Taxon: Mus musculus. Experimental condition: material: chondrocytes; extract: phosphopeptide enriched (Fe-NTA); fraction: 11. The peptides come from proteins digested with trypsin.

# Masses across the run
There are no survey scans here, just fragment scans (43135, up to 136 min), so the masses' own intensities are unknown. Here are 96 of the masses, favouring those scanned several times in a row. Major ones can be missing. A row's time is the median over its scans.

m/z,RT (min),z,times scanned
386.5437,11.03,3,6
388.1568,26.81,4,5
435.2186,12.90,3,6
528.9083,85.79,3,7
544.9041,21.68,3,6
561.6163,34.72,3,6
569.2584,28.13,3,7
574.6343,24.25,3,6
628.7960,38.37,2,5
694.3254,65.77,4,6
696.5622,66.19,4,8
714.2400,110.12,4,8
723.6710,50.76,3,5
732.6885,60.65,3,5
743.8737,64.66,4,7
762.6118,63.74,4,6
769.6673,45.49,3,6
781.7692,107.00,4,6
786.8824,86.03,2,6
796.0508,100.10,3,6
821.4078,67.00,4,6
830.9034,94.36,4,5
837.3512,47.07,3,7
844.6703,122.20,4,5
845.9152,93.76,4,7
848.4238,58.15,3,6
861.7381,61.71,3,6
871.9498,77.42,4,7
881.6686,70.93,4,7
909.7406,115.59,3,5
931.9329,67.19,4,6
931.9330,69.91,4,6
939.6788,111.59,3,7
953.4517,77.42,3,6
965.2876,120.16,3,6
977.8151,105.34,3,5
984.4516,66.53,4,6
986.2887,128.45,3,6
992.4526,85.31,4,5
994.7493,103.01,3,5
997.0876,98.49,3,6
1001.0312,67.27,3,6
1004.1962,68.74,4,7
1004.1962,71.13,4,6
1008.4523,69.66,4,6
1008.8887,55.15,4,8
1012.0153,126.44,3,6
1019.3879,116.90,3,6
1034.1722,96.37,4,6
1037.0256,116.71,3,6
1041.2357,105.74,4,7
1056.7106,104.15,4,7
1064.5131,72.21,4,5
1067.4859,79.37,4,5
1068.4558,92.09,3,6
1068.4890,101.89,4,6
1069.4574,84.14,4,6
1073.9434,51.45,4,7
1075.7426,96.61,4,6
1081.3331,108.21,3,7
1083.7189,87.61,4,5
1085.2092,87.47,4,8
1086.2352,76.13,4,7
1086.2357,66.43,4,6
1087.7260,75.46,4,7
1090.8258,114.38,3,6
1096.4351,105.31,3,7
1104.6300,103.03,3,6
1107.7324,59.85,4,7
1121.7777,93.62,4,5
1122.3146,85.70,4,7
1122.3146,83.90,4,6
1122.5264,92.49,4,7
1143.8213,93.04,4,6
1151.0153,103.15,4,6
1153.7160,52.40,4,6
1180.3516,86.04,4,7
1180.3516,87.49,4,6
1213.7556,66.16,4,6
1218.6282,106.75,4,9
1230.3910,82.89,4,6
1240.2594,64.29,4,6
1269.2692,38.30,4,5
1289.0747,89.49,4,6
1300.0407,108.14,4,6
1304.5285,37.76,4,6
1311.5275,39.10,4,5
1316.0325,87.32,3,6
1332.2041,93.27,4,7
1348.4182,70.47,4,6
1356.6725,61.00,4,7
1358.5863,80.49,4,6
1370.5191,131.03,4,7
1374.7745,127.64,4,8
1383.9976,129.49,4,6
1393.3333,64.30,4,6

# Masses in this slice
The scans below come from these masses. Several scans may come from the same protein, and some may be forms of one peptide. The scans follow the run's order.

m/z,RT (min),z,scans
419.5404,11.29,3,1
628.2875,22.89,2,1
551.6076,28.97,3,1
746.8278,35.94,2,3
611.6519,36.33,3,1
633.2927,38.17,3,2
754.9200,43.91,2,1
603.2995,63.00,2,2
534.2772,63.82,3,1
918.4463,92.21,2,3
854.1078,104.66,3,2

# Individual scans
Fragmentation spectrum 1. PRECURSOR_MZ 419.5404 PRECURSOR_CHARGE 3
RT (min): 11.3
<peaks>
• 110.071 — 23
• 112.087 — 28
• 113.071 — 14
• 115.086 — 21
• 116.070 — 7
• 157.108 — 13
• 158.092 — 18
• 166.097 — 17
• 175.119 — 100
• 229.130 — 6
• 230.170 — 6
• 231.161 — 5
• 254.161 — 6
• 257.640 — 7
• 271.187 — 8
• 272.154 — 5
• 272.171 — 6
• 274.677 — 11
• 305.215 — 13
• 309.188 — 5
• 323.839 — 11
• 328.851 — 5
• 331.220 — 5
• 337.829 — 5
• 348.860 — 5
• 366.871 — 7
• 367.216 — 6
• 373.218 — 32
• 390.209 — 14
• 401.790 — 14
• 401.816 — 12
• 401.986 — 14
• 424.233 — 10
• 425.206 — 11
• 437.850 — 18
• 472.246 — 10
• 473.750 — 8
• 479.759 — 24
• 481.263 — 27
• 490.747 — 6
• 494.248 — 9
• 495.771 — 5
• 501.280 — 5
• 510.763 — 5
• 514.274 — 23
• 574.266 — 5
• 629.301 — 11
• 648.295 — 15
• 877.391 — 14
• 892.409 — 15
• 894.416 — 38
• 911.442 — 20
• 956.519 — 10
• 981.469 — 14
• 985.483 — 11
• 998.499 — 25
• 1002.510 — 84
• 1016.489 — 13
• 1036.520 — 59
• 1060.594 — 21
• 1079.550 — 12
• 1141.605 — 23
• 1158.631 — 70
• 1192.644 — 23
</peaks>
Call: [TMTpro]-S[Phospho]DRGGGAPR (prob. 0.50); else something unlisted (prob. 0.50)
Protein: N(6)-adenosine-methyltransferase non-catalytic subunit METTL14 (Mettl14, Q3UIK4), if the peptide is right
Marked peaks: {"175.119": "y1 +R", "272.171": "y2 +P", "229.130": "y5 2+ +GGA", "514.274": "y6 +G", "257.640": "y6 2+", "157.108": "y1-H2O", "158.092": "y1-NH3", "254.161": "y2-H2O", "112.087": "Imm-R-NH3", "305.215": "tag ion"}

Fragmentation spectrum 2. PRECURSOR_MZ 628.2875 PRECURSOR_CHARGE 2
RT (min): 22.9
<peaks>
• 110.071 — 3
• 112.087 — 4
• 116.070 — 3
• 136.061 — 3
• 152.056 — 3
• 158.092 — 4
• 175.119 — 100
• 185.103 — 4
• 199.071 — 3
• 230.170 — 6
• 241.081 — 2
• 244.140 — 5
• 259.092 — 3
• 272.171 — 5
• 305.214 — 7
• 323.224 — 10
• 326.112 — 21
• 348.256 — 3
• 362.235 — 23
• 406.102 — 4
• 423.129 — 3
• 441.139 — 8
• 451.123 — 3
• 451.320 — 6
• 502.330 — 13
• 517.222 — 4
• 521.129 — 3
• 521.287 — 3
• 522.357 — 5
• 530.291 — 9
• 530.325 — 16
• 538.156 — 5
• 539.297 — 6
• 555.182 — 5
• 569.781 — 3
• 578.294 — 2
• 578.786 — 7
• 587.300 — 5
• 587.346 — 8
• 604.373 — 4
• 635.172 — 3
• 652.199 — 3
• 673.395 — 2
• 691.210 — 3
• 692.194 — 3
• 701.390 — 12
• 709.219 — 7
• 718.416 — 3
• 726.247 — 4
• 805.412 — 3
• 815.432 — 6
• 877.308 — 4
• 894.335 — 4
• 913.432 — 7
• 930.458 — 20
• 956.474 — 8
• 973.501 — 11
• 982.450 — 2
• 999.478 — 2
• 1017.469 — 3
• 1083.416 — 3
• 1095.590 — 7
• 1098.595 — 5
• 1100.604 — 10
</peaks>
Call: [TMTpro]-GPAGNNDC[Trioxidation]R (prob. 0.90)
Protein: Serine/arginine-rich splicing factor 1 (Srsf1, Q6PDM2)
Marked peaks: {"175.119": "y1 +R", "326.112": "y2 +C[Trioxidation]", "441.139": "y3 +D", "555.182": "y4 +N", "726.247": "y6 +GN", "894.335": "y8 +PA", "362.235": "b1 +[TMTpro]-G", "530.325": "b3 +PA", "587.346": "b4 +G", "701.390": "b5 +N", "815.432": "b6 +N", "930.458": "b7 +D", "158.092": "y1-NH3", "423.129": "y3-H2O", "538.156": "y4-NH3", "652.199": "y5-NH3", "709.219": "y6-NH3", "877.308": "y8-NH3", "913.432": "b7-NH3", "502.330": "a3", "673.395": "a5", "112.087": "Imm-R-NH3", "305.214": "tag ion"}

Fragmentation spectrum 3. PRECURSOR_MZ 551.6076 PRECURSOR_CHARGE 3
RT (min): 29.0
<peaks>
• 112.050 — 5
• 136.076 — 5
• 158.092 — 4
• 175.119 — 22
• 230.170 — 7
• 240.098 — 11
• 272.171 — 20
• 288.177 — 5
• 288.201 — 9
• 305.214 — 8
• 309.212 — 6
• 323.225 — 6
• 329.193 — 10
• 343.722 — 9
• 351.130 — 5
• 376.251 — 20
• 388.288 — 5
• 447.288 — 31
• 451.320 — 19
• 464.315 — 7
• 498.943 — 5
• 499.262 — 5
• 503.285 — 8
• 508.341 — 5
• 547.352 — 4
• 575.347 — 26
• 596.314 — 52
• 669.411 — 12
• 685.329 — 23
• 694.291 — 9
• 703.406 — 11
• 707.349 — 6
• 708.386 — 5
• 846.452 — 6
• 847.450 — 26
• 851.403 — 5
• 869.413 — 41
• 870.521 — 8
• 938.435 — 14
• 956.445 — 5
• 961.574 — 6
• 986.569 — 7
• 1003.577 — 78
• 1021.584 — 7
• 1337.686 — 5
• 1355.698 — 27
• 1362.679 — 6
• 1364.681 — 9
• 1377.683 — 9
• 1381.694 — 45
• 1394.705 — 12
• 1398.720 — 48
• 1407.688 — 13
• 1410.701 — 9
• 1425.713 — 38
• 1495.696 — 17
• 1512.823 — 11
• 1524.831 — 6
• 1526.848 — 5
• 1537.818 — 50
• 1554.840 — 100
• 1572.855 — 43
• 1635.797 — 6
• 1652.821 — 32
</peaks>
Call: [TMTpro]-AAQQQQPSAS[Phospho]PR (prob. 0.70); else [TMTpro]-AAQQQQPS[Phospho]ASPR (prob. 0.25)
Protein: Protein polybromo-1 (Pbrm1, F8VQD1)
Marked peaks (top candidate): {"175.119": "y1 +R", "272.171": "y2 +P", "694.291": "y6", "376.251": "b1 +[TMTpro]-A", "447.288": "b2 +A", "575.347": "b3 +Q", "703.406": "b4 +Q", "158.092": "y1-NH3", "499.262": "y5-H3PO4", "596.314": "y6-H3PO4", "547.352": "a3", "305.214": "tag ion"}

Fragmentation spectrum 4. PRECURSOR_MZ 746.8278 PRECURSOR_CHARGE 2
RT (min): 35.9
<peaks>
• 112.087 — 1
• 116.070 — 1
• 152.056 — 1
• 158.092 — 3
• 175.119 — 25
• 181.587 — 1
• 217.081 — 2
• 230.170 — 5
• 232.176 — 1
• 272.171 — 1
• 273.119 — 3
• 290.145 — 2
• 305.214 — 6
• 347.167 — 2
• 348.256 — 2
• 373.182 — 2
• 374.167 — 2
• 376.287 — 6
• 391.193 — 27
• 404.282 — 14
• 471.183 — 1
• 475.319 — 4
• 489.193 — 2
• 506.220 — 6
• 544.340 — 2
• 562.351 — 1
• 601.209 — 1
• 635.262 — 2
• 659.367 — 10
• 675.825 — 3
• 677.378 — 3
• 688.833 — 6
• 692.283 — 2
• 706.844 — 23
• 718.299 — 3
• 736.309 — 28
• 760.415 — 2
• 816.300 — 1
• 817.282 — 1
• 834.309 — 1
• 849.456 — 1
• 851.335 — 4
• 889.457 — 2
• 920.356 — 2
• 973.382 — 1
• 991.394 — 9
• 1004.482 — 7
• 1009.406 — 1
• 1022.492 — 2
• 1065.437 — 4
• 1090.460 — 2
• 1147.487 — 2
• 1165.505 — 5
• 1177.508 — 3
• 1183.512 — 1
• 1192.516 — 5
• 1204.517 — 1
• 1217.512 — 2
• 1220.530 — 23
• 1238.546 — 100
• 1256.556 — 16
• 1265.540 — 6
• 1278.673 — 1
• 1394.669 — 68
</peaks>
Call: [TMTpro]-VAS[Phospho]DTEDTDR (prob. 0.98)
Protein: Arginine-glutamic acid dipeptide repeats protein (Rere, Q80TZ9)
Marked peaks: {"175.119": "y1 +R", "290.145": "y2 +D", "391.193": "y3 +T", "506.220": "y4 +D", "635.262": "y5 +E", "736.309": "y6 +T", "851.335": "y7 +D", "404.282": "b1 +[TMTpro]-V", "475.319": "b2 +A", "158.092": "y1-NH3", "273.119": "y2-NH3", "373.182": "y3-H2O", "374.167": "y3-NH3", "489.193": "y4-NH3", "718.299": "y6-H2O", "834.309": "y7-NH3", "920.356": "y8-H3PO4", "991.394": "y9-H3PO4", "544.340": "b3-H3PO4", "659.367": "b4-H3PO4", "760.415": "b5-H3PO4", "889.457": "b6-H3PO4", "1004.482": "b7-H3PO4", "376.287": "a1", "112.087": "Imm-R-NH3", "305.214": "tag ion"}

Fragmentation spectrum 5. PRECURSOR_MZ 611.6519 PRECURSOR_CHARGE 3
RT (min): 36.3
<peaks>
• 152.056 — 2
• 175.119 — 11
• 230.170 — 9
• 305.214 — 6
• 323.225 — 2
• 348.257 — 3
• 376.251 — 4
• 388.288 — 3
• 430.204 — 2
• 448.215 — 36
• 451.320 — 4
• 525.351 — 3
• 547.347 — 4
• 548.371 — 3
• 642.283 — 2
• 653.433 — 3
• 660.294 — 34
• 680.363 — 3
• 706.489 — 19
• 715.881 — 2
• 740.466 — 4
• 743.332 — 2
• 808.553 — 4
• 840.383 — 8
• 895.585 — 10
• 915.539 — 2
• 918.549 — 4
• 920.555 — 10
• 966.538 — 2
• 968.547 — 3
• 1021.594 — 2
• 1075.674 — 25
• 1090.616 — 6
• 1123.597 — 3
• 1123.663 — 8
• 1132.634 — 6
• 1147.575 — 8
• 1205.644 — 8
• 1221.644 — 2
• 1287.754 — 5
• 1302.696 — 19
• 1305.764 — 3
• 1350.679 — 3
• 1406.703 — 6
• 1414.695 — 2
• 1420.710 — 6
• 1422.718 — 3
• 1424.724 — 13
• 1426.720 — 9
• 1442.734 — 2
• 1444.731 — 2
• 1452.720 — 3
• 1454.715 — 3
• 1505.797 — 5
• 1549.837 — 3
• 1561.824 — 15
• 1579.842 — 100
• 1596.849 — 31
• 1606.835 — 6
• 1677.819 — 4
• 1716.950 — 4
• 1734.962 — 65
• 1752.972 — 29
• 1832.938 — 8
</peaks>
Call: [TMTpro]-AK[TMTpro]SPT[Phospho]PDGSER (prob. 0.99)
Protein: YTH domain-containing protein 1 (Ythdc1, E9Q5K9)
Marked peaks: {"175.119": "y1 +R", "448.215": "y4 +GSE", "660.294": "y6 +PD", "376.251": "b1 +[TMTpro]-A", "808.553": "b2 +K[TMTpro]", "895.585": "b3 +S", "430.204": "y4-H2O", "642.283": "y6-H2O", "743.332": "y7-H3PO4", "840.383": "y8-H3PO4", "680.363": "y10-H3PO4 2+", "1075.674": "b5-H3PO4", "1287.754": "b7-H3PO4", "348.257": "a1", "1832.938": "precursor", "305.214": "tag ion"}

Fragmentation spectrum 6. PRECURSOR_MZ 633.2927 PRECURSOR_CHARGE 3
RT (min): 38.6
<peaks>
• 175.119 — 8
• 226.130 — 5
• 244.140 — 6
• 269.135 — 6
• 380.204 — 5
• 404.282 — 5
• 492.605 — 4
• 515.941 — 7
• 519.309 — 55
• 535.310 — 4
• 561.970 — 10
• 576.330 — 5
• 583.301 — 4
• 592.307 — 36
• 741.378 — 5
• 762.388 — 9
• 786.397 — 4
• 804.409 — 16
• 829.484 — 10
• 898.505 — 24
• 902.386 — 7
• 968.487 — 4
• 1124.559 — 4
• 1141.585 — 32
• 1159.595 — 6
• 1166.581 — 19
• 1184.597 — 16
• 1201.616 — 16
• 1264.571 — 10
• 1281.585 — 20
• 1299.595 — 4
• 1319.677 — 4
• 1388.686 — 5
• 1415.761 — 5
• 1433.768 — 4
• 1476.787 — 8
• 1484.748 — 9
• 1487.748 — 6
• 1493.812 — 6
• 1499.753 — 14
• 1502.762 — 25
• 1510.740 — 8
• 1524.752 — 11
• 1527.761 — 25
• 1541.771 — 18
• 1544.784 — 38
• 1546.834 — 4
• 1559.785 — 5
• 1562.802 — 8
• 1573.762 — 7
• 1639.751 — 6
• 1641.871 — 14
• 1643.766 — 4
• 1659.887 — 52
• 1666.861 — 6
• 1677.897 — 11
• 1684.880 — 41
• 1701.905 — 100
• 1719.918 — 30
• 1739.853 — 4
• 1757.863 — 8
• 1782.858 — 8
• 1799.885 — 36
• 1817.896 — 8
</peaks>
Call: [TMTpro]-VDGPRS[Phospho]PSYGRS[Phospho]R (prob. 0.80); else [TMTpro]-VDGPRS[Phospho]PS[Phospho]YGRSR (prob. 0.15)
Protein: Serine/arginine-rich splicing factor 1 (Srsf1, Q6PDM2)
Marked peaks (top candidate): {"175.119": "y1 +R", "902.386": "y7", "404.282": "b1 +[TMTpro]-V", "519.309": "b2 +D", "576.330": "b3 +G", "829.484": "b5 +PR", "244.140": "y2-H3PO4", "804.409": "y7-H3PO4", "1281.585": "y11-H3PO4", "898.505": "b6-H3PO4"}

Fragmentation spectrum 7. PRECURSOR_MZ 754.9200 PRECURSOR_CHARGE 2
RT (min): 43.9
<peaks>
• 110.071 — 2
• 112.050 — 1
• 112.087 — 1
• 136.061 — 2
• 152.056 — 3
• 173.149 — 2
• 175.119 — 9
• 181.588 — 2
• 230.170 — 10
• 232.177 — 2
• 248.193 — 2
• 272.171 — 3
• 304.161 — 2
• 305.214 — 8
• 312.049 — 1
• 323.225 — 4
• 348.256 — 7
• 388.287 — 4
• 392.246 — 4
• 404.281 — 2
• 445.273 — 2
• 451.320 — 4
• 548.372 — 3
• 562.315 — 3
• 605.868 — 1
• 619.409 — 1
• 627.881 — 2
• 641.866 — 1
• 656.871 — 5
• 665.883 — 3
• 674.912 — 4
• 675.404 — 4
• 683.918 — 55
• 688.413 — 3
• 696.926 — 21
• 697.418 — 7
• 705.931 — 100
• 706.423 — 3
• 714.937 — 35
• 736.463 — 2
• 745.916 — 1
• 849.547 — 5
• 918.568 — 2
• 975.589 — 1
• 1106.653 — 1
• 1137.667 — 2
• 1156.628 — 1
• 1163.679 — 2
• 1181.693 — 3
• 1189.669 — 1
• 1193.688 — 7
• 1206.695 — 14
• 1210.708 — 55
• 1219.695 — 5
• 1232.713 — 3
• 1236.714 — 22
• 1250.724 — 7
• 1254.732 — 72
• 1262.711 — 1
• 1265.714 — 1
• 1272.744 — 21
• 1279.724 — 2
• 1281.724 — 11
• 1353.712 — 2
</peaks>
Call: [TMTpro]-STS[Phospho]LK[TMTpro]ER (prob. 0.80); else [TMTpro]-ST[Phospho]SLK[TMTpro]ER (prob. 0.15)
Protein: Phosphofurin acidic cluster sorting protein 2 (Pacs2, Q3V3Q7)
Marked peaks (top candidate): {"175.119": "y1 +R", "304.161": "y2 +E", "736.463": "y3 +K[TMTpro]", "849.547": "y4 +L", "392.246": "b1 +[TMTpro]-S", "918.568": "y5-H3PO4", "562.315": "b3-H3PO4", "675.404": "b4-H3PO4", "705.931": "precursor-H3PO4 2+", "745.916": "precursor-H2O 2+", "112.087": "Imm-R-NH3", "305.214": "tag ion"}

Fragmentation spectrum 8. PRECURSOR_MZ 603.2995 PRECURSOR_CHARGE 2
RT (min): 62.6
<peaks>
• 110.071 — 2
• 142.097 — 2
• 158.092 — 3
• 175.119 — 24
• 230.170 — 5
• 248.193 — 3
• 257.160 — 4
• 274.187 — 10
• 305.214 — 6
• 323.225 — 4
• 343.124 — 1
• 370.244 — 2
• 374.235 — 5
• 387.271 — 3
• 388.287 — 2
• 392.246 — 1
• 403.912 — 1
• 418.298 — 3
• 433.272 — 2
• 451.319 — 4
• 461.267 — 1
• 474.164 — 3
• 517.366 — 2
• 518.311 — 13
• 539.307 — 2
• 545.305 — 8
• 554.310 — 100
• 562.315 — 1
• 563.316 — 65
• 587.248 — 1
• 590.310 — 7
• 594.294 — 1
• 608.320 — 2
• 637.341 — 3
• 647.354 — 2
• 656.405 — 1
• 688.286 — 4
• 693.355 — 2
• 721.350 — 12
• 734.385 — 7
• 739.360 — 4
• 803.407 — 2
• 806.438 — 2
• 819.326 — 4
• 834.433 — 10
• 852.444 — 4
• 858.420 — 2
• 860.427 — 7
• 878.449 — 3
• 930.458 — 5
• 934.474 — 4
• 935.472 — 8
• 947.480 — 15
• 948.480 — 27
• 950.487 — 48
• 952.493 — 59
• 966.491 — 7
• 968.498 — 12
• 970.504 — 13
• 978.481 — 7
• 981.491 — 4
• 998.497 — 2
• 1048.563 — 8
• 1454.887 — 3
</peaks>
Call: [TMTpro]-S[Phospho]SEMLVR (prob. 0.85); else [TMTpro]-SS[Phospho]EMLVR (prob. 0.10)
Protein: Kinesin light chain 2 (Klc2, O88448)
Marked peaks (top candidate): {"175.119": "y1 +R", "274.187": "y2 +V", "387.271": "y3 +L", "518.311": "y4 +M", "647.354": "y5 +E", "734.385": "y6 +S", "688.286": "b3 +[TMTpro]-S[Phospho]SE", "819.326": "b4 +M", "158.092": "y1-NH3", "257.160": "y2-NH3", "370.244": "y3-NH3", "461.267": "b2-H3PO4", "590.310": "b3-H3PO4", "721.350": "b4-H3PO4", "834.433": "b5-H3PO4", "554.310": "precursor-H3PO4 2+", "594.294": "precursor-H2O 2+", "305.214": "tag ion"}

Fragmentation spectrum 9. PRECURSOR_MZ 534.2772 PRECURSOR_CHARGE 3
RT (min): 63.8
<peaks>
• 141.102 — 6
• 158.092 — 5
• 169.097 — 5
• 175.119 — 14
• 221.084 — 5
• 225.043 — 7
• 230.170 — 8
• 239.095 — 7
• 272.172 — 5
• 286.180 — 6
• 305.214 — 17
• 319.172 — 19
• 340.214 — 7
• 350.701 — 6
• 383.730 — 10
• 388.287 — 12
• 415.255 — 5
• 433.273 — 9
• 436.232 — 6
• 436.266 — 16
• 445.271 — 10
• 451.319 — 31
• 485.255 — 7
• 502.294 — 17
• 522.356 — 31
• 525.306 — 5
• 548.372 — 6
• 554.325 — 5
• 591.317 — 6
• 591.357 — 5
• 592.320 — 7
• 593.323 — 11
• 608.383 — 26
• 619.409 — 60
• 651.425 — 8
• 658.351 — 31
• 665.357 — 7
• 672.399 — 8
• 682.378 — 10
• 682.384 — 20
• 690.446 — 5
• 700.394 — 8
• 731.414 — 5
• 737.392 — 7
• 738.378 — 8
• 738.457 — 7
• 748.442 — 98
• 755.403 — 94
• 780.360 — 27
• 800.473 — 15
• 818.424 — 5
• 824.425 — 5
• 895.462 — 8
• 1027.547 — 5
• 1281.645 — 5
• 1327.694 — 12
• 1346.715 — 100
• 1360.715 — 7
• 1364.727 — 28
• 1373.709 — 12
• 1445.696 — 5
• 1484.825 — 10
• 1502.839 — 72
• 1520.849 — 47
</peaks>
Call: [TMTpro]-FRAS[Phospho]PPLEGSR (prob. 0.99)
Protein: Epoxide hydrolase 1 (Ephx1, Q9D379)
Marked peaks: {"175.119": "y1 +R", "319.172": "y3 +GS", "658.351": "y6 +PLE", "755.403": "y7 +P", "608.383": "b2 +[TMTpro]-FR", "340.214": "b3 2+ +A", "158.092": "y1-NH3", "737.392": "y7-H2O", "738.378": "y7-NH3", "824.425": "y8-H3PO4", "895.462": "y9-H3PO4", "591.357": "b2-NH3", "748.442": "b4-H3PO4", "651.425": "a3", "305.214": "tag ion"}

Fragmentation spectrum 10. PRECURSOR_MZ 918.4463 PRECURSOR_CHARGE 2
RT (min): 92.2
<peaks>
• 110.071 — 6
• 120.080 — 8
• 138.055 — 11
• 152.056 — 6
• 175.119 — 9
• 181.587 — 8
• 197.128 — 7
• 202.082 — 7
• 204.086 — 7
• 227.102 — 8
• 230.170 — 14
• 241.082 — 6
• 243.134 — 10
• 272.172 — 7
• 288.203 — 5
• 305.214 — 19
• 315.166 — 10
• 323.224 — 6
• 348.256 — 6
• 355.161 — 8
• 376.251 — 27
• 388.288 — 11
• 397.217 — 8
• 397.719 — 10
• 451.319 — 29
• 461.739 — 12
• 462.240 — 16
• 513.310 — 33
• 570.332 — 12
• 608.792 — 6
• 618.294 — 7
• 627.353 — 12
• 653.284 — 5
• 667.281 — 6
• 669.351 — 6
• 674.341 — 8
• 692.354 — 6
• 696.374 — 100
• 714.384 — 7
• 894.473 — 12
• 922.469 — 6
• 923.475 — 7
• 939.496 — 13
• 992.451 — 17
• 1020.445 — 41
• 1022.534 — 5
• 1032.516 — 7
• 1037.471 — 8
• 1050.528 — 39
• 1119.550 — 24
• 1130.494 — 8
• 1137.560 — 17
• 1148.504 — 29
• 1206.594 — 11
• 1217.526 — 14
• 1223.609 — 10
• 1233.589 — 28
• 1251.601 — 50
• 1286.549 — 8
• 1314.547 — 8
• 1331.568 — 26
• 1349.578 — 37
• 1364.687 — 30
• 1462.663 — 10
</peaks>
Call: [TMTpro]-AHGGS[Phospho]PEQSNLLEI (prob. 0.99)
Protein: Transcription factor Sp7 (Sp7, Q8VI67)
Marked peaks: {"376.251": "b1 +[TMTpro]-A", "513.310": "b2 +H", "570.332": "b3 +G", "627.353": "b4 +G", "1020.445": "b7 +S[Phospho]PE", "1148.504": "b8 +Q", "1349.578": "b10 +SN", "1462.663": "b11 +L", "243.134": "y2-H2O", "696.374": "b5-H3PO4", "922.469": "b7-H3PO4", "461.739": "b7-H3PO4 2+", "1050.528": "b8-H3PO4", "1130.494": "b8-H2O", "1137.560": "b9-H3PO4", "1217.526": "b9-H2O", "1251.601": "b10-H3PO4", "1331.568": "b10-H2O", "1364.687": "b11-H3PO4", "348.256": "a1", "992.451": "a7", "202.082": "int(SN)", "227.102": "int(PE)", "315.166": "int(SNL)", "355.161": "int(PEQ)", "110.071": "Imm-H", "305.214": "tag ion", "923.475": "b7-H3PO4 iso1"}

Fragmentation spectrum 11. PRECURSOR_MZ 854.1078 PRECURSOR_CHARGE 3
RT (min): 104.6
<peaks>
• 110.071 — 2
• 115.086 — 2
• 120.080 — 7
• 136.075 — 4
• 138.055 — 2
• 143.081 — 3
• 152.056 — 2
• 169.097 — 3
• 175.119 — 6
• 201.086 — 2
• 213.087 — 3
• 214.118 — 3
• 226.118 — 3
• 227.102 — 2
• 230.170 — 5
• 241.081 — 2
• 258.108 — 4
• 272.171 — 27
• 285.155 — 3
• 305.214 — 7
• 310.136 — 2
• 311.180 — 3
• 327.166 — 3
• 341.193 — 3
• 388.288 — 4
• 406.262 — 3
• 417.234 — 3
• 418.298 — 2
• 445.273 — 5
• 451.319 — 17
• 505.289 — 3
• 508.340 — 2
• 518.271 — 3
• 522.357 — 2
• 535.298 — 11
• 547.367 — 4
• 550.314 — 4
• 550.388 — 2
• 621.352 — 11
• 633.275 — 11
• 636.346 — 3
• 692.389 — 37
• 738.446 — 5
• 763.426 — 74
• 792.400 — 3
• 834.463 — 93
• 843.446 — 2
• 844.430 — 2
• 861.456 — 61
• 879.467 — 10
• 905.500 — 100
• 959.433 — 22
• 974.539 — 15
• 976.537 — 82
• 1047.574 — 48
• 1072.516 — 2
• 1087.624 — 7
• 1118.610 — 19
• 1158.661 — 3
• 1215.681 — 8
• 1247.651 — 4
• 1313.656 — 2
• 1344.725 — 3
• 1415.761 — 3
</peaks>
Call: [TMTpro]-SSAAAAAAAAAEGALLPQTPPS[Phospho]PR (prob. 0.99)
Protein: Ras-specific guanine nucleotide-releasing factor RalGPS2 (Ralgps2, Q9ERD6)
Marked peaks: {"175.119": "y1 +R", "272.171": "y2 +P", "633.275": "y5 +PPS[Phospho]", "959.433": "y8 +PQT", "1072.516": "y9 +L", "1313.656": "y12 +GAL", "550.314": "b3 +[TMTpro]-SSA", "621.352": "b4 +A", "692.389": "b5 +A", "763.426": "b6 +A", "834.463": "b7 +A", "905.500": "b8 +A", "976.537": "b9 +A", "1047.574": "b10 +A", "1118.610": "b11 +A", "1247.651": "b12 +E", "341.193": "y3-H3PO4", "535.298": "y5-H3PO4", "636.346": "y6-H3PO4", "861.456": "y8-H3PO4", "974.539": "y9-H3PO4", "1087.624": "y10-H3PO4", "1158.661": "y11-H3PO4", "1215.681": "y12-H3PO4", "1344.725": "y13-H3PO4", "1415.761": "y14-H3PO4", "115.086": "int(AA-CO)", "143.081": "int(AA)", "201.086": "int(AE)", "214.118": "int(AAA)", "226.118": "int(PQ)", "258.108": "int(AEG)", "285.155": "int(AAAA)", "327.166": "int(PQT)", "305.214": "tag ion"}

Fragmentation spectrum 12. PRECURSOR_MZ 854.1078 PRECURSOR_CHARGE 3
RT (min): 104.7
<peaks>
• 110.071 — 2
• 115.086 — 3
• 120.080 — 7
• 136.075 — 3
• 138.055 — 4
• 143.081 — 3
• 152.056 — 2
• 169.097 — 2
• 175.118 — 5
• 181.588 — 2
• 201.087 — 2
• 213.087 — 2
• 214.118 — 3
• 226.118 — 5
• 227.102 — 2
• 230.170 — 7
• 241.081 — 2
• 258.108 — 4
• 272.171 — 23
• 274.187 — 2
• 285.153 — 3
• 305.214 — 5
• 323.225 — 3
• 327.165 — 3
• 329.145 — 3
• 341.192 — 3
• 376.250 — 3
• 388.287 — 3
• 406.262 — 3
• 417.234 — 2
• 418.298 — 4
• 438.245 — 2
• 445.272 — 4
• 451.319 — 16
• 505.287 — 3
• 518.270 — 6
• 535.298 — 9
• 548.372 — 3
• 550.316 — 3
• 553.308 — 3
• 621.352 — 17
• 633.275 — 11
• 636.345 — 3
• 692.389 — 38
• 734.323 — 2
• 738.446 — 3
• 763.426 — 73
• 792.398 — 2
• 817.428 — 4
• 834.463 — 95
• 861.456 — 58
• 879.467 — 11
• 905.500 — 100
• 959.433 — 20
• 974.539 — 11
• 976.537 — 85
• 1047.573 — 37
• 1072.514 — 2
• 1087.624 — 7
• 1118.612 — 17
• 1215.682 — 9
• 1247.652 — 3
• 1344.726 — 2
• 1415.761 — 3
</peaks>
The same precursor as scan 11 and at about the same time. Recurring here: that scan's b10, b11, b12, y1, y2, y5, y8 and y9.
Call: [TMTpro]-SSAAAAAAAAAEGALLPQTPPS[Phospho]PR (prob. 0.98)
Protein: Ras-specific guanine nucleotide-releasing factor RalGPS2 (Ralgps2, Q9ERD6)
Marked peaks: {"175.118": "y1 +R", "272.171": "y2 +P", "633.275": "y5 +PPS[Phospho]", "734.323": "y6 +T", "959.433": "y8 +PQ", "1072.514": "y9 +L", "550.316": "b3 +[TMTpro]-SSA", "621.352": "b4 +A", "692.389": "b5 +A", "763.426": "b6 +A", "834.463": "b7 +A", "905.500": "b8 +A", "976.537": "b9 +A", "1047.573": "b10 +A", "1118.612": "b11 +A", "1247.652": "b12 +E", "341.192": "y3-H3PO4", "438.245": "y4-H3PO4", "535.298": "y5-H3PO4", "636.345": "y6-H3PO4", "861.456": "y8-H3PO4", "974.539": "y9-H3PO4", "1087.624": "y10-H3PO4", "1215.682": "y12-H3PO4", "1344.726": "y13-H3PO4", "1415.761": "y14-H3PO4", "115.086": "int(AA-CO)", "143.081": "int(AA)", "201.087": "int(AE)", "214.118": "int(AAA)", "226.118": "int(PQ)", "258.108": "int(AEG)", "285.153": "int(AAAA)", "327.165": "int(PQT)", "329.145": "int(AAEG)", "305.214": "tag ion"}

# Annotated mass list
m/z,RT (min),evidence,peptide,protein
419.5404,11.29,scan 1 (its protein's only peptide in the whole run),[TMTpro]-S[Phospho]DRGGGAPR (only a guess),"Mettl14, if the peptide is right (rests on one peptide)"
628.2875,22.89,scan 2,[TMTpro]-GPAGNNDC[Trioxidation]R,Srsf1
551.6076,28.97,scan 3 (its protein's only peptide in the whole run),[TMTpro]-AAQQQQPSAS[Phospho]PR (site uncertain),Pbrm1 (rests on one peptide)
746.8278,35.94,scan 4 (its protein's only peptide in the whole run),[TMTpro]-VAS[Phospho]DTEDTDR,Rere (rests on one peptide)
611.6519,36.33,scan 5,[TMTpro]-AK[TMTpro]SPT[Phospho]PDGSER,Ythdc1
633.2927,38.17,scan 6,[TMTpro]-VDGPRS[Phospho]PSYGRS[Phospho]R (site uncertain),Srsf1
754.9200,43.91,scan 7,[TMTpro]-STS[Phospho]LK[TMTpro]ER (site uncertain),Pacs2
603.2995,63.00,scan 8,[TMTpro]-S[Phospho]SEMLVR (site uncertain),Klc2
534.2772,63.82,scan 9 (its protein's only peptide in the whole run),[TMTpro]-FRAS[Phospho]PPLEGSR,Ephx1 (rests on one peptide)
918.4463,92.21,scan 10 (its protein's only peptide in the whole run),[TMTpro]-AHGGS[Phospho]PEQSNLLEI,Sp7 (rests on one peptide)
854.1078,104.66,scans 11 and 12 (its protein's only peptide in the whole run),[TMTpro]-SSAAAAAAAAAEGALLPQTPPS[Phospho]PR,Ralgps2 (rests on one peptide)

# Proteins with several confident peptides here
- Scans 2 and 6: 2 peptides of Serine/arginine-rich splicing factor 1 (Srsf1, Q6PDM2). These scans cover residues 9-17 and 194-206 of its 248 residues.